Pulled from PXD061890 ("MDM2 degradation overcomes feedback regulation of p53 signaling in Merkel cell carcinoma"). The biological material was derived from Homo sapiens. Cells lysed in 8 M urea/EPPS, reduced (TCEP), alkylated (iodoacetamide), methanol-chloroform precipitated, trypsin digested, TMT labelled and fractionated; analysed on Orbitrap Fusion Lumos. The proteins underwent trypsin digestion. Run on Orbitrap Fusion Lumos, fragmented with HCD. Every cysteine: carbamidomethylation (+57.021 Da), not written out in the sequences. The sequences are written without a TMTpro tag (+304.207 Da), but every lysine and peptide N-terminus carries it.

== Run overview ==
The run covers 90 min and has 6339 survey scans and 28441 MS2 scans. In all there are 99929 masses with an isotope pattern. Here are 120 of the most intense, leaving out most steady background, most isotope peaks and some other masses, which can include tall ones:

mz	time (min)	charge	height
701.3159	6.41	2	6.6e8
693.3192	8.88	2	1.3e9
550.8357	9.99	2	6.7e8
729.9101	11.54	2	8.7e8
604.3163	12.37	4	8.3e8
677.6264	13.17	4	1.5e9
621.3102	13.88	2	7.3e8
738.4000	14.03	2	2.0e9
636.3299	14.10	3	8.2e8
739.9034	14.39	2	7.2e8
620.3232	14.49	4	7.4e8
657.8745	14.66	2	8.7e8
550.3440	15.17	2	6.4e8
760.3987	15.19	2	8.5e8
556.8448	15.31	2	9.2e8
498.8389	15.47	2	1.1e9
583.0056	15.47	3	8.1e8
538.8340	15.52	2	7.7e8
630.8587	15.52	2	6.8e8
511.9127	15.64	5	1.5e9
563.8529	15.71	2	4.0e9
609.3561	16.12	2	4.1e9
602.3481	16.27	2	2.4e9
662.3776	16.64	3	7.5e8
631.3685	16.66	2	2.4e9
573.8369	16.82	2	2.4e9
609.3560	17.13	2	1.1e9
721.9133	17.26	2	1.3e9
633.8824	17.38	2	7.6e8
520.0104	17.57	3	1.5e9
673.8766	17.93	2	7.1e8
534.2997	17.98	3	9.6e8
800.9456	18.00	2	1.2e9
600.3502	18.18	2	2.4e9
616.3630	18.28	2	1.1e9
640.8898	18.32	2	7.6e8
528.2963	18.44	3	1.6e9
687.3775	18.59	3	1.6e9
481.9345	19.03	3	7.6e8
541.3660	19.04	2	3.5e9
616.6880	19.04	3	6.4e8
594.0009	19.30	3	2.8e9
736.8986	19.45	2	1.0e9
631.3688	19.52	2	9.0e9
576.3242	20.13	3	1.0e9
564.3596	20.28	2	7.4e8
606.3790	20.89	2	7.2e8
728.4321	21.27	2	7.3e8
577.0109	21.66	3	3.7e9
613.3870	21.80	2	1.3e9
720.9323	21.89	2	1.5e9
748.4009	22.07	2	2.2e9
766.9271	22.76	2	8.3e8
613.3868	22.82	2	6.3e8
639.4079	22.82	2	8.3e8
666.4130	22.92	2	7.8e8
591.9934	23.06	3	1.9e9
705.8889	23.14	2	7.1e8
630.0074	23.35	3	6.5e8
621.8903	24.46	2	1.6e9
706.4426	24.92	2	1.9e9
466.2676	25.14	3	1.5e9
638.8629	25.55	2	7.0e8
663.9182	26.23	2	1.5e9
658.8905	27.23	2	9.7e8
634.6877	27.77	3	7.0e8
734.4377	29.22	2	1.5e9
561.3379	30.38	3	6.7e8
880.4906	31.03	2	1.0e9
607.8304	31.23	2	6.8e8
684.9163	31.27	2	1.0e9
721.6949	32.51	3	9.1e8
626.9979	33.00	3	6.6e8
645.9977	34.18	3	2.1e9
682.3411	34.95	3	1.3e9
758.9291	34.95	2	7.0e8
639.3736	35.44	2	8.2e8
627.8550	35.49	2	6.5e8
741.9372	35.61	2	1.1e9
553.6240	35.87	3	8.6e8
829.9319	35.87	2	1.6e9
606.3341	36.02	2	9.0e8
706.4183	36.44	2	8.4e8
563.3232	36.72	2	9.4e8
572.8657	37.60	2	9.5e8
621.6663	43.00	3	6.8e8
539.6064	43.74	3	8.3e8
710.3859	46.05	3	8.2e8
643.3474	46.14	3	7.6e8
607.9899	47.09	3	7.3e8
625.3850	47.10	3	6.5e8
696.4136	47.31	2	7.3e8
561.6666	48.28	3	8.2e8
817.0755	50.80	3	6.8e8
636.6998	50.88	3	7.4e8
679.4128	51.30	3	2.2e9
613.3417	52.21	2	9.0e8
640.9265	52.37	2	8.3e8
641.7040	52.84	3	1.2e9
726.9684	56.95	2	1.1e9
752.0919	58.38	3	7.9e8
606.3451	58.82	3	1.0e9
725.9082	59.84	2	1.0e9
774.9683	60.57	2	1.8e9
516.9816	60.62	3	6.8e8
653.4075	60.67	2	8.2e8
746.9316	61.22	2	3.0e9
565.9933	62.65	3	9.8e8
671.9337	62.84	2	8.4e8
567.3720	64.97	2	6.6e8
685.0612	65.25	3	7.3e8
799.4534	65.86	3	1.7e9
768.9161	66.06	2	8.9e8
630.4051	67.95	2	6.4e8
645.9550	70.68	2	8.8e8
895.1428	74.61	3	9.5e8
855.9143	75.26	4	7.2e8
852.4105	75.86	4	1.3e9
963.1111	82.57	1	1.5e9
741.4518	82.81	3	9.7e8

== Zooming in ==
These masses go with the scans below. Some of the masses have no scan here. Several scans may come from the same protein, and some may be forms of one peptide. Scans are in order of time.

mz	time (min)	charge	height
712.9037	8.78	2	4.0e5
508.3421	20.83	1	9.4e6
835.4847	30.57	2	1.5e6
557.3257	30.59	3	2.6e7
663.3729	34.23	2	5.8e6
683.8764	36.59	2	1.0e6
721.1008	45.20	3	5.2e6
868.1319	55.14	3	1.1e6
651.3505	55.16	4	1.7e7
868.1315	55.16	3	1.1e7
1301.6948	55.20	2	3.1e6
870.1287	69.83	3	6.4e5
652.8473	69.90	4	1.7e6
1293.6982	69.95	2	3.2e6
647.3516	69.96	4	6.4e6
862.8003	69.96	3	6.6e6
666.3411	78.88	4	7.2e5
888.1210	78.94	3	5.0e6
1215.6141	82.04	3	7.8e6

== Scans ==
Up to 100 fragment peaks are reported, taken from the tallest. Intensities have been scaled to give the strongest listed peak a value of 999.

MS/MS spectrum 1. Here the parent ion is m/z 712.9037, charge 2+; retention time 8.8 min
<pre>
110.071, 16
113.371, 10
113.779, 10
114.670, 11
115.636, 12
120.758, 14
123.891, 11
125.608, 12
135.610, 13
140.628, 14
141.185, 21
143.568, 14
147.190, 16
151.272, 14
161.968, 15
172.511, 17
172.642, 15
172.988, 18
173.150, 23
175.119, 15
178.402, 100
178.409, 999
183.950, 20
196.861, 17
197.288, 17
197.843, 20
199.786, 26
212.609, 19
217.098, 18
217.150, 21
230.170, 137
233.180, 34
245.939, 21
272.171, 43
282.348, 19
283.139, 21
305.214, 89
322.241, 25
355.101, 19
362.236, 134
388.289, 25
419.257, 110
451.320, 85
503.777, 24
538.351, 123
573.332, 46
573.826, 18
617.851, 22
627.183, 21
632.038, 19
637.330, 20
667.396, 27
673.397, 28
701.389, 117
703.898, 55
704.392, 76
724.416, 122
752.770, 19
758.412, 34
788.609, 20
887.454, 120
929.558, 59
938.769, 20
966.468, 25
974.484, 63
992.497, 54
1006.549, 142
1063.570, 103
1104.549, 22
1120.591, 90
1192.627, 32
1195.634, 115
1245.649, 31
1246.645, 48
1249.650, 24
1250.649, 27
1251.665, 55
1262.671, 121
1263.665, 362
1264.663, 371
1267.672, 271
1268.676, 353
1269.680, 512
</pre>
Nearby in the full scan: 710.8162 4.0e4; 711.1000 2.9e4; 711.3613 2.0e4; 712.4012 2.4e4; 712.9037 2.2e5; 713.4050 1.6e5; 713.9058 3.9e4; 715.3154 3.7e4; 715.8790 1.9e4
Sequence: GGPGQGESK
Confidence: 99%
Protein: Alpha-2B adrenergic receptor (ADRA2B, P18089)
Fragment ions:
451.320 y1
538.351 y2
667.396 y3
724.416 y4
1006.549 y7
503.777 y7++
1063.570 y8
362.236 b1
419.257 b2
573.332 b4
701.389 b5
758.412 b6
887.454 b7
974.484 b8
673.397 a5
703.898 precursor-H2O++
704.392 precursor-NH3++
283.139 int PGQ
305.214 tag ion

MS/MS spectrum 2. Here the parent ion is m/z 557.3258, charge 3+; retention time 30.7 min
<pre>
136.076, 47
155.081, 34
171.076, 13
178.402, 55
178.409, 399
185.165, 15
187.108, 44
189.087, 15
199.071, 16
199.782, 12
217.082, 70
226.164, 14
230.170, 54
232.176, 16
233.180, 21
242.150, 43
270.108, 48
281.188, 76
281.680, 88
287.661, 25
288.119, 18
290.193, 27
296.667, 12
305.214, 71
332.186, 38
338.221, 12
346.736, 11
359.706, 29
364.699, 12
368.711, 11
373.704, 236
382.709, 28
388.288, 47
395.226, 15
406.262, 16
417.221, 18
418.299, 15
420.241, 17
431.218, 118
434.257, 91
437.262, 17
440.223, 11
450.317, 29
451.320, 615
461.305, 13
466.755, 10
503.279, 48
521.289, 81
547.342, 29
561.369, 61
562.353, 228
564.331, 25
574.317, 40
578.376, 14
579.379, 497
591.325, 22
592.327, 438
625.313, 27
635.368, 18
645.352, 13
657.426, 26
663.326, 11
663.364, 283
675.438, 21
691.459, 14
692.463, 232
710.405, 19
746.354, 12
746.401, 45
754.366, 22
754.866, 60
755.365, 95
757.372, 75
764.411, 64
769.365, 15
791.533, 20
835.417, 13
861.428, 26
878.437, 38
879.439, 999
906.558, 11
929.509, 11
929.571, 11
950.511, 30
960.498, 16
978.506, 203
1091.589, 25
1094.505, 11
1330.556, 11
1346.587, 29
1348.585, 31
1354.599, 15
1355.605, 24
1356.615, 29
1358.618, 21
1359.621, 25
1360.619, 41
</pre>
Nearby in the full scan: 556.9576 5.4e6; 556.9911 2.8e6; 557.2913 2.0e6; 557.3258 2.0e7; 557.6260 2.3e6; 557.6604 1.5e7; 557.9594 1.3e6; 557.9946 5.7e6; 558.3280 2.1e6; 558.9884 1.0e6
Sequence: ESAATDVLQK
Confidence: 99%
Protein: DnaJ homolog subfamily C member 11 (DNAJC11, Q9NVH1)
Fragment ions:
451.320 y1
226.164 y1++
579.379 y2
290.193 y2++
692.463 y3
346.736 y3++
791.533 y4
906.558 y5
434.257 b1
521.289 b2
592.327 b3
663.364 b4
764.411 b5
879.439 b6
978.506 b7
1091.589 b8
561.369 y2-H2O
562.353 y2-NH3
281.680 y2-NH3++
675.438 y3-NH3
338.221 y3-NH3++
503.279 b2-H2O
574.317 b3-H2O
645.352 b4-H2O
746.401 b5-H2O
861.428 b6-H2O
960.498 b7-H2O
406.262 a1
564.331 a3
635.368 a4
950.511 a7
189.087 int TD-CO
199.071 int TD-H2O
217.082 int TD
242.150 int LQ
270.108 int ATD-H2O
288.119 int ATD
305.214 tag ion

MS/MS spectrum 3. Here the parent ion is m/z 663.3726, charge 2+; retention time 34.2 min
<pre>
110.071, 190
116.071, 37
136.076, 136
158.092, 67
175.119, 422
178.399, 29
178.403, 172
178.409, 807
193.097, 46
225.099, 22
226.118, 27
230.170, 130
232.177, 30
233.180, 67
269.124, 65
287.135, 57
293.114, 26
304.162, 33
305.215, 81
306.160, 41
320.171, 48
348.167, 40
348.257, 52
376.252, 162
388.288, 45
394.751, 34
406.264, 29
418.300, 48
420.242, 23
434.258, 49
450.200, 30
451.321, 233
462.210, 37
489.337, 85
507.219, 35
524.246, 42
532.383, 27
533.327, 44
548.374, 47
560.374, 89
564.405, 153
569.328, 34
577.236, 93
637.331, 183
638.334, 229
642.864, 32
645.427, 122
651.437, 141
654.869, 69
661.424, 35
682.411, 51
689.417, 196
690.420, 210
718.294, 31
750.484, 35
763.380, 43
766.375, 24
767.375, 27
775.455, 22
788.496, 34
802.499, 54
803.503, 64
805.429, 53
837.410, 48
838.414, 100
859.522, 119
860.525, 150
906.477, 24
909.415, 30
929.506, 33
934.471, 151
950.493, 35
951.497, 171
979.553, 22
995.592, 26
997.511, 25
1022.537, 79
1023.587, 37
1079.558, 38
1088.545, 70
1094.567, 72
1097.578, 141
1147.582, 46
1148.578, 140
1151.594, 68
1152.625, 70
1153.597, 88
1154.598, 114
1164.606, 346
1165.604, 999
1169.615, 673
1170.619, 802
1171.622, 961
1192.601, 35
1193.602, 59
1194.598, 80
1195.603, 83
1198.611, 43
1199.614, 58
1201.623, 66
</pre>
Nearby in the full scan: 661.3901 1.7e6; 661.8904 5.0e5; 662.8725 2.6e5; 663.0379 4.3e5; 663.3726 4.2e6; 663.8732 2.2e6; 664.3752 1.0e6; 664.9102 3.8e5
Sequence: ALAELGYER
Confidence: 99%
Protein: Myb/SANT-like DNA-binding domain-containing protein 2 (MSANTD2, Q6P1R3)
Fragment ions:
175.119 y1
304.162 y2
524.246 y4
637.331 y5
766.375 y6
837.410 y7
950.493 y8
376.252 b1
489.337 b2
560.374 b3
689.417 b4
802.499 b5
859.522 b6
158.092 y1-NH3
287.135 y2-NH3
450.200 y3-NH3
507.219 y4-NH3
348.257 a1
532.383 a3
661.424 a4
136.076 immonium Y
305.215 tag ion

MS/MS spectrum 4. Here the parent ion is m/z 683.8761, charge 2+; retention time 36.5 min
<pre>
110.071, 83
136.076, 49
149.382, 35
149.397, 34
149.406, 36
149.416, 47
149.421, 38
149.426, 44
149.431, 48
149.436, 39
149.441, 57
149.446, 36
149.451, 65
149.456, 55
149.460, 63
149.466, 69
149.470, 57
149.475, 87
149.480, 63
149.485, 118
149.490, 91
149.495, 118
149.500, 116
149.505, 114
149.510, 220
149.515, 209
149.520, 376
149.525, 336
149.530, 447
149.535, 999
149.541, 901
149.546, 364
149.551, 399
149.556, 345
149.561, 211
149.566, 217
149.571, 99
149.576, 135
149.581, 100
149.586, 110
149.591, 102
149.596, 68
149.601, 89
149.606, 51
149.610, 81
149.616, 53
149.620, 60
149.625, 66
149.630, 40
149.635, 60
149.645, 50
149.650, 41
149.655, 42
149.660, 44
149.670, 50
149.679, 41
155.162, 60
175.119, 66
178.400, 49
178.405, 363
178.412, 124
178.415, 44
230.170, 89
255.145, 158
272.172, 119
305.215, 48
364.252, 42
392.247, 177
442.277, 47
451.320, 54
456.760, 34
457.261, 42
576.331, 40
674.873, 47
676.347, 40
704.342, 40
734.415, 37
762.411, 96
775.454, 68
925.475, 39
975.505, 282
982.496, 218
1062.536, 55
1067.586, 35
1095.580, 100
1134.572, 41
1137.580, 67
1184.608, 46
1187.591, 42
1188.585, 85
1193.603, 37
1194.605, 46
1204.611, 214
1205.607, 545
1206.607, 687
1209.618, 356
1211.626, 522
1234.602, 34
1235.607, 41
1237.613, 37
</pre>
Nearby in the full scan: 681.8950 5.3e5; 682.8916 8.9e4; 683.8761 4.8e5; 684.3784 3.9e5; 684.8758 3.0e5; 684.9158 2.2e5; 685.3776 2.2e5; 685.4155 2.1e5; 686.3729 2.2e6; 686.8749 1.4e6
Sequence: SPSWYGIPR
Confidence: 90%
Protein: General transcription factor II-I (GTF2I, P78347)
Fragment ions:
175.119 y1
272.172 y2
442.277 y4
975.505 y8
392.247 b1
576.331 b3
762.411 b4
925.475 b5
982.496 b6
1095.580 b7
255.145 y2-NH3
364.252 a1
734.415 a4
1067.586 a7
674.873 precursor-H2O++
136.076 immonium Y
305.215 tag ion

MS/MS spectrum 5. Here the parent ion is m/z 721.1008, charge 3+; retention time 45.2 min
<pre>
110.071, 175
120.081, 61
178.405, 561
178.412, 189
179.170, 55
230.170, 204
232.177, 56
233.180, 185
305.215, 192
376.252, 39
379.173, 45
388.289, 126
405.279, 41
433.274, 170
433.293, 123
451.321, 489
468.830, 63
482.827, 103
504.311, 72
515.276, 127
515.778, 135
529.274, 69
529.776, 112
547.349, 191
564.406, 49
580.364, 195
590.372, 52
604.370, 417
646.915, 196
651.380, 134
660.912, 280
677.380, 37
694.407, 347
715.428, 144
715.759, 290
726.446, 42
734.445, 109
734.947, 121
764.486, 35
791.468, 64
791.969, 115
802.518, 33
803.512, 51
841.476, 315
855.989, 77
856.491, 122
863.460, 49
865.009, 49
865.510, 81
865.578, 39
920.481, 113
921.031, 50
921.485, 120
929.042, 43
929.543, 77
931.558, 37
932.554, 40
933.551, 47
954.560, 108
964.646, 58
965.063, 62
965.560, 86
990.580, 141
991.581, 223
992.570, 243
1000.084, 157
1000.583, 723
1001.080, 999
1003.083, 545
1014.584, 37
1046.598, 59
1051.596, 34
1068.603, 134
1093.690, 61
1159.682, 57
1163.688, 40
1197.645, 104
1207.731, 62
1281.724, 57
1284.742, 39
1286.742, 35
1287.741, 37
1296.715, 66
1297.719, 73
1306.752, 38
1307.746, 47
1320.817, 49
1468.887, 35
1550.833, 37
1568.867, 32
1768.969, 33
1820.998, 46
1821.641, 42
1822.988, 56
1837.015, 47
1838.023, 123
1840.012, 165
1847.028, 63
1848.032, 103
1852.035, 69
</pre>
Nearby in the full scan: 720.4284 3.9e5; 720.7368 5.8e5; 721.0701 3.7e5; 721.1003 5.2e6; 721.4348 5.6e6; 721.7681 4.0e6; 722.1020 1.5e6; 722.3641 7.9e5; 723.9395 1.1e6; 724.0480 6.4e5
Sequence: QKVENLFNEK
Confidence: 99%
Protein: General transcription factor II-I (GTF2I, P78347)
Fragment ions:
451.321 y1
580.364 y2
694.407 y3
841.476 y4
954.560 y5
1068.603 y6
1197.645 y7
1296.715 y8
865.009 y9++
433.274 b1
865.578 b2
433.293 b2++
964.646 b3
482.827 b3++
1093.690 b4
547.349 b4++
1207.731 b5
604.370 b5++
1320.817 b6
660.912 b6++
734.445 b7++
791.468 b8++
855.989 b9++
677.380 y3-NH3
405.279 a1
715.428 precursor-NH3+++
120.081 immonium F
305.215 tag ion
715.759 precursor-NH3+++ isotope
734.947 b7++ isotope
791.969 b8++ isotope
856.491 b9++ isotope
865.510 y9++ isotope
1297.719 y8 isotope

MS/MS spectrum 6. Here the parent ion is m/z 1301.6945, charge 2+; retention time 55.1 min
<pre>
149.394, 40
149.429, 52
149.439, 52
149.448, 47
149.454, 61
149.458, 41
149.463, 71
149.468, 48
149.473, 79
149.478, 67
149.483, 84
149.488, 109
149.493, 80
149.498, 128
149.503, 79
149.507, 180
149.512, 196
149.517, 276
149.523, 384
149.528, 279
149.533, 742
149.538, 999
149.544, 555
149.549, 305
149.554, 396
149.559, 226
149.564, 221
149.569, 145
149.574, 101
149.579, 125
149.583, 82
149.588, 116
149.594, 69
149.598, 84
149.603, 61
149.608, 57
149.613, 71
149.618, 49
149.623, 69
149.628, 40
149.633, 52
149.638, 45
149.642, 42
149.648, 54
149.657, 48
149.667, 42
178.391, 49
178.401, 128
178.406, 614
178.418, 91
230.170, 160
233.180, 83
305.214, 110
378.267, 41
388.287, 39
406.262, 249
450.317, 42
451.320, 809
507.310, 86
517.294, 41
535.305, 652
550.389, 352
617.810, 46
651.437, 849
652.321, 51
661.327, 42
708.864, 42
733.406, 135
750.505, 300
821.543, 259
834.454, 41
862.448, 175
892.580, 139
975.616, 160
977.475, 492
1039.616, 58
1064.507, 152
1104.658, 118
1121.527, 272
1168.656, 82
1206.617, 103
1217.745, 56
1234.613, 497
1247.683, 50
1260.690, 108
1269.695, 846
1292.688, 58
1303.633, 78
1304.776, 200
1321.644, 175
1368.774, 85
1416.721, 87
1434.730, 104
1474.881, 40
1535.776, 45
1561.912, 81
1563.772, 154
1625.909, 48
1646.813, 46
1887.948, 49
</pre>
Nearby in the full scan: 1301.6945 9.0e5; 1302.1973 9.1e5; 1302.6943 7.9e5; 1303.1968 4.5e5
Sequence: TEPTEDSGISLEM[+15.9949]AAVTVK
Confidence: 99%
Protein: General transcription factor II-I (GTF2I, P78347)
Fragment ions:
451.320 y1
550.389 y2
651.437 y3
750.505 y4
821.543 y5
892.580 y6
1039.616 y7
1168.656 y8
1368.774 y10
1625.909 y13
406.262 b1
535.305 b2
733.406 b4
862.448 b5
977.475 b6
1064.507 b7
1121.527 b8
1234.613 b9
1321.644 b10
1434.730 b11
1563.772 b12
975.616 y7-CH4SO
1104.658 y8-CH4SO
1217.745 y9-CH4SO
1304.776 y10-CH4SO
1474.881 y12-CH4SO
1561.912 y13-CH4SO
517.294 b2-H2O
1303.633 b10-H2O
1416.721 b11-H2O
1646.813 b13-CH4SO
1887.948 b16-CH4SO
378.267 a1
507.310 a2
834.454 a5
1206.617 a9
1535.776 a12
1269.695 precursor-CH4SO++
1292.688 precursor-H2O++
305.214 tag ion

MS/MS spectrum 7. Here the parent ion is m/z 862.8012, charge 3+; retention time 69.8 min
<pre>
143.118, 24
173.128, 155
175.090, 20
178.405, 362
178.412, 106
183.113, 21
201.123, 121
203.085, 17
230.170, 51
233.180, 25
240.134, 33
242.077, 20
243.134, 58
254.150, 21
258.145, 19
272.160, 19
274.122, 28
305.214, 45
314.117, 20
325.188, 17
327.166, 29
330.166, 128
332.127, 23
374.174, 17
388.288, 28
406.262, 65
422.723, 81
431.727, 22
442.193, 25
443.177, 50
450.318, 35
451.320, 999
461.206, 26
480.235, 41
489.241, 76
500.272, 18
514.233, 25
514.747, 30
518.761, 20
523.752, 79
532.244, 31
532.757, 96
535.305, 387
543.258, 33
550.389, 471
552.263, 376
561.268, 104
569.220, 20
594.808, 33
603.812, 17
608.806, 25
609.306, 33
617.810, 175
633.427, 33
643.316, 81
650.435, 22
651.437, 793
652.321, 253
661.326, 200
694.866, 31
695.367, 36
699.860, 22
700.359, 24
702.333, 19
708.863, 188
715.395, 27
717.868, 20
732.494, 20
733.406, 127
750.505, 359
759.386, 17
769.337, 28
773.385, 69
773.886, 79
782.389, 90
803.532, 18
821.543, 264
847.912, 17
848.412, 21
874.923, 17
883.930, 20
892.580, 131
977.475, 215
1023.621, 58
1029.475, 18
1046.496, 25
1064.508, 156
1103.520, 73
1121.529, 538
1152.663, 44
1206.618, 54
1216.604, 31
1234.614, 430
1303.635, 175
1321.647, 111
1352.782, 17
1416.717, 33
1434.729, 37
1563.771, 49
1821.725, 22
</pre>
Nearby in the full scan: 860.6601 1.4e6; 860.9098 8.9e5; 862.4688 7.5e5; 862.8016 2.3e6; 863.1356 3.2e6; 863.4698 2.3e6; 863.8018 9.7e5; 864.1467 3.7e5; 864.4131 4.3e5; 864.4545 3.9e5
Against scan 6, this peptide measures about 15.99 Da lighter. Shared peaks include scan 6's b11, b12, y1, y2, y3, y4, y5 and y6. Moved by the same mass: that scan's y7 to 1023.621, y8 to 1152.663, y10 to 1352.782.
Sequence: TEPTEDSGISLEMAAVTVK
Confidence: 99%
Protein: General transcription factor II-I (GTF2I, P78347)
Fragment ions:
451.320 y1
550.389 y2
651.437 y3
750.505 y4
821.543 y5
892.580 y6
1023.621 y7
1152.663 y8
1352.782 y10
406.262 b1
535.305 b2
733.406 b4
977.475 b6
1064.508 b7
1121.529 b8
1234.614 b9
1321.647 b10
1434.729 b11
1563.771 b12
633.427 y3-H2O
732.494 y4-H2O
803.532 y5-H2O
715.395 b4-H2O
1046.496 b7-H2O
1103.520 b8-H2O
1216.604 b9-H2O
1303.635 b10-H2O
1416.717 b11-H2O
1206.618 a9
173.128 int IS-CO
175.090 int MA-CO
183.113 int IS-H2O
201.123 int IS
203.085 int MA
240.134 int SGI-H2O
243.134 int LE
254.150 int AVT-H2O
258.145 int SGI
272.160 int AVT
274.122 int MAA
314.117 int EMA-H2O
330.166 int SLE
332.127 int EMA
374.174 int LEM
443.177 int PTED
461.206 int SLEM
305.214 tag ion

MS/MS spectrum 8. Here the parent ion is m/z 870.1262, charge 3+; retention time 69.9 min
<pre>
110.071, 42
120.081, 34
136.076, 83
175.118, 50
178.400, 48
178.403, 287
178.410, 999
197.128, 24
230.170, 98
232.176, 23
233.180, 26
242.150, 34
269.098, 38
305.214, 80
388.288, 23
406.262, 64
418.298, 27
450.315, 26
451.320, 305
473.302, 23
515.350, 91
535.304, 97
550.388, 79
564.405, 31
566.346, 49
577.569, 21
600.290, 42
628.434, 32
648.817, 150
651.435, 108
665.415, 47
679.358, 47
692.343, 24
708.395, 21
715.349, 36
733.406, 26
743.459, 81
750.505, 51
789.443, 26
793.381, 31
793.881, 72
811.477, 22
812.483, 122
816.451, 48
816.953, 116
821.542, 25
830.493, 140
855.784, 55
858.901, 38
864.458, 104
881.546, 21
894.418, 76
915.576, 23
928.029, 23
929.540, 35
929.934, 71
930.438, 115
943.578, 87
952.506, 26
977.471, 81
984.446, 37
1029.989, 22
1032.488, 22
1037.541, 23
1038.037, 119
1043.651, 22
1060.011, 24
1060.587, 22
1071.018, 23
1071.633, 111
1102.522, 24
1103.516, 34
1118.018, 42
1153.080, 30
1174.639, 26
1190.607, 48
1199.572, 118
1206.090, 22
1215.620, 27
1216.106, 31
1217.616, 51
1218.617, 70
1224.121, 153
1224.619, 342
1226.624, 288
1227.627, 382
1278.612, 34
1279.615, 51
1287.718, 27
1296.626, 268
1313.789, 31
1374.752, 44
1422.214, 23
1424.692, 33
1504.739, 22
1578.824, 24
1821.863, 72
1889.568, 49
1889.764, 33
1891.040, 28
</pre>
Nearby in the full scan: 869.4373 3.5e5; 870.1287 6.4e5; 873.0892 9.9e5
Relative to scan 7, this peptide measures about 21.97 Da heavier. The peaks in common include scan 7's b2, b4, b6, y1, y2, y3, y4 and y5. Moved by the same mass: scan 7's y8 to 1174.639, y10 to 1374.752.
Sequence: TEPTEDSGISLEMAAVTVK + a sodium ion in place of a proton (+21.982 Da) (site open)
Confidence: 90%
Protein: General transcription factor II-I (GTF2I, P78347)
Fragment ions:
451.320 y1
550.388 y2
651.435 y3
750.505 y4
821.542 y5
1174.639 y8
1287.718 y9
1374.752 y10
816.451 y13++
1037.541 y17++
406.262 b1
535.304 b2
733.406 b4
977.471 b6
1103.516 b8-H2O
864.458 precursor-NH3+++
305.214 tag ion

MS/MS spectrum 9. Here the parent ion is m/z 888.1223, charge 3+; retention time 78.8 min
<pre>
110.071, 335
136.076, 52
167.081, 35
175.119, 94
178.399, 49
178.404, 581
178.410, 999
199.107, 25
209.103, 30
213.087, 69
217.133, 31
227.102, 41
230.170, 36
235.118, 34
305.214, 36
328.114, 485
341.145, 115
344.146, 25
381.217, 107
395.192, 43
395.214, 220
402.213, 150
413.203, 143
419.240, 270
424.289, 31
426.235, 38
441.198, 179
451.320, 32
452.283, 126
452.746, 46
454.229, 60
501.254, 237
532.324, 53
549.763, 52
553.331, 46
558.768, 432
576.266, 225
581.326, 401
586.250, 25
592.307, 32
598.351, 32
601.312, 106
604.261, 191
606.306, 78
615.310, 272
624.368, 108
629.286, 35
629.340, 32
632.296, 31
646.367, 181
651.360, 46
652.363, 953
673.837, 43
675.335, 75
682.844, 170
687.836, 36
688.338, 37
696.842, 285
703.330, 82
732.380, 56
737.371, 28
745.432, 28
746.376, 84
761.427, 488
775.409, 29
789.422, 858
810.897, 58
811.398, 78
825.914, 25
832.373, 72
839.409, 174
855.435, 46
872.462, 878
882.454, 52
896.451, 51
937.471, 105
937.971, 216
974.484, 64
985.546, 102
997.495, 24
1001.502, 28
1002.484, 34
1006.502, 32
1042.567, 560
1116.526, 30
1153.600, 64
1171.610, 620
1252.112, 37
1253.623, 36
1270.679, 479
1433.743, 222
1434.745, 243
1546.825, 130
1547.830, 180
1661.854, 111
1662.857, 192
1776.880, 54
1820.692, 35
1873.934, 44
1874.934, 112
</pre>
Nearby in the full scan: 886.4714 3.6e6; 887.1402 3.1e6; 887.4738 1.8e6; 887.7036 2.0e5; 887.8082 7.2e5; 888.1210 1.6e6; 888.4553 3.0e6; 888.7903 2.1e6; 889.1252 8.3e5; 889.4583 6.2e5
Sequence: FEAHPN[+0.9840]DLYVEGLPENIPFR
Confidence: 99%
Protein: General transcription factor II-I (GTF2I, P78347)
Fragment ions:
175.119 y1
419.240 y3
532.324 y4
646.367 y5
775.409 y6
872.462 y7
985.546 y8
1042.567 y9
1171.610 y10
1270.679 y11
1433.743 y12
1546.825 y13
1661.854 y14
1776.880 y15
1873.934 y16
937.471 y16++
452.283 b1
581.326 b2
652.363 b3
789.422 b4
395.214 b4++
1001.502 b6
501.254 b6++
1116.526 b7
558.768 b7++
615.310 b8++
696.842 b9++
746.376 b10++
810.897 b11++
839.409 b12++
402.213 y3-NH3
629.340 y5-NH3
855.435 y7-NH3
1153.600 y10-H2O
997.495 y17-NH3++
549.763 b7-H2O++
606.306 b8-H2O++
687.836 b9-H2O++
737.371 b10-H2O++
424.289 a1
553.331 a2
624.368 a3
761.427 a4
199.107 int PE-CO
209.103 int AH
213.087 int PN[+0.9840]
227.102 int PE
235.118 int HP
328.114 int PN[+0.9840]D
341.145 int PEN
344.146 int N[+0.9840]DL
441.198 int PN[+0.9840]DL
454.229 int LPEN
604.261 int PN[+0.9840]DLY
703.330 int PN[+0.9840]DLYV
110.071 immonium H
136.076 immonium Y
305.214 tag ion
688.338 b9-H2O++ isotope
811.398 b11++ isotope
937.971 y16++ isotope
1434.745 y12 isotope
1547.830 y13 isotope
1662.857 y14 isotope

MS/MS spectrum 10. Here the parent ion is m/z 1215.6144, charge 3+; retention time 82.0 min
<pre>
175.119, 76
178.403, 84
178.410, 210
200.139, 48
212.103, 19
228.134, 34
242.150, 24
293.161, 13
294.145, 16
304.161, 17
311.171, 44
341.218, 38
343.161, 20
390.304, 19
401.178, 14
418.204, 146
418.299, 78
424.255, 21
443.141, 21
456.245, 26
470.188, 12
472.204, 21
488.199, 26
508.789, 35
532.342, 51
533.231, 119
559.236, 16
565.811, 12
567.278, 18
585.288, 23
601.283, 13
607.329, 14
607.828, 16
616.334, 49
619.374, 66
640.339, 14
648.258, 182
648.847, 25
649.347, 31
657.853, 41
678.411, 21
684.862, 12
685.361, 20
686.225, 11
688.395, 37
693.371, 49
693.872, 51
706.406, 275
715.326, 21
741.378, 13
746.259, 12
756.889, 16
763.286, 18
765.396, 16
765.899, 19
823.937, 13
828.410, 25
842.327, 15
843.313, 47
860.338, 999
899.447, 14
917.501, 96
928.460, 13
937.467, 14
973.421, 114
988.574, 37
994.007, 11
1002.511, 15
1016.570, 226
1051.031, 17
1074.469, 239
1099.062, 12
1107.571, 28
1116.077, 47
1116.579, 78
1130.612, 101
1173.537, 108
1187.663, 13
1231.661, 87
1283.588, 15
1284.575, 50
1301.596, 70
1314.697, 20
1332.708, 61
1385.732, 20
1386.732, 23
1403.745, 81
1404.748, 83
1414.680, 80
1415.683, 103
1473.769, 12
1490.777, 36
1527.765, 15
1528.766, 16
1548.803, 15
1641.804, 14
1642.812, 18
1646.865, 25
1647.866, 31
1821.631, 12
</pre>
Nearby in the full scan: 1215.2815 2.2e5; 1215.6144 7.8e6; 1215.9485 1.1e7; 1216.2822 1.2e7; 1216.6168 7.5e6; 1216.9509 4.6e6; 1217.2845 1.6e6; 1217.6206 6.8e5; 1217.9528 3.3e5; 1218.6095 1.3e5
Sequence: INSSPNVNTTASGVEDLNIIQVTIPDDDNER
Confidence: 99%
Protein: General transcription factor II-I (GTF2I, P78347)
Fragment ions:
175.119 y1
304.161 y2
418.204 y3
533.231 y4
648.258 y5
763.286 y6
860.338 y7
973.421 y8
1074.469 y9
1173.537 y10
1301.596 y11
1414.680 y12
1527.765 y13
1641.804 y14
418.299 b1
532.342 b2
619.374 b3
706.406 b4
917.501 b6
1016.570 b7
1130.612 b8
1231.661 b9
1332.708 b10
1403.745 b11
1490.777 b12
1646.865 b14
401.178 y3-NH3
746.259 y6-NH3
842.327 y7-H2O
843.313 y7-NH3
1283.588 y11-H2O
1284.575 y11-NH3
688.395 b4-H2O
1314.697 b10-H2O
1385.732 b11-H2O
390.304 a1
678.411 a4
988.574 a7
200.139 int LN-CO
212.103 int PN
228.134 int LN
242.150 int IQ
311.171 int PNV
341.218 int LNI
343.161 int DLN
443.141 int PDDD
456.245 int DLNI
472.204 int EDLN
686.225 int PDDDNE
1386.732 b11-H2O isotope
1404.748 b11 isotope
1415.683 y12 isotope
1528.766 y13 isotope
1642.812 y14 isotope
1647.866 b14 isotope

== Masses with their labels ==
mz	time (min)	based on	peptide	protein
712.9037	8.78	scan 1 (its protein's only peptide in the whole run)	GGPGQGESK	ADRA2B (rests on one peptide)
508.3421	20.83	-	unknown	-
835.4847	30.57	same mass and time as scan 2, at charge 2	ESAATDVLQK	DNAJC11
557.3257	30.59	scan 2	ESAATDVLQK	DNAJC11
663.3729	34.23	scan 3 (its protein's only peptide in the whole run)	ALAELGYER	MSANTD2 (rests on one peptide)
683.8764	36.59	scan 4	SPSWYGIPR	GTF2I
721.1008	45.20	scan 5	QKVENLFNEK	GTF2I
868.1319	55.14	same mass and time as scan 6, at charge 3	TEPTEDSGISLEM[+15.9949]AAVTVK	GTF2I
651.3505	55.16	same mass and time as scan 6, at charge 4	TEPTEDSGISLEM[+15.9949]AAVTVK	GTF2I
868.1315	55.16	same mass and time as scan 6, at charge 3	TEPTEDSGISLEM[+15.9949]AAVTVK	GTF2I
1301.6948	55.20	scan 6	TEPTEDSGISLEM[+15.9949]AAVTVK	GTF2I
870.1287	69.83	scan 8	TEPTEDSGISLEMAAVTVK, carrying a sodium ion in place of a proton (+21.982 Da) at an undetermined site	GTF2I
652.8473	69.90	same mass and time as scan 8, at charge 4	TEPTEDSGISLEMAAVTVK with a sodium ion in place of a proton (+21.982 Da); the site is not settled	GTF2I
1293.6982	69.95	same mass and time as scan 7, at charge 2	TEPTEDSGISLEMAAVTVK	GTF2I
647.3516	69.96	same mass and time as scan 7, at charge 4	TEPTEDSGISLEMAAVTVK	GTF2I
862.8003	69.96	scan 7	TEPTEDSGISLEMAAVTVK	GTF2I
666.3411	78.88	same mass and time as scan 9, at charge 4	FEAHPN[+0.9840]DLYVEGLPENIPFR	GTF2I
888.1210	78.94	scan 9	FEAHPN[+0.9840]DLYVEGLPENIPFR	GTF2I
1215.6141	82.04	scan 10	INSSPNVNTTASGVEDLNIIQVTIPDDDNER	GTF2I

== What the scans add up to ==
- Scans 4, 5, 6, 7, 8, 9 and 10: 5 peptides of General transcription factor II-I (GTF2I, P78347). These scans cover residues 222-240, 495-523, 735-744 and 828-858 of its 998 residues.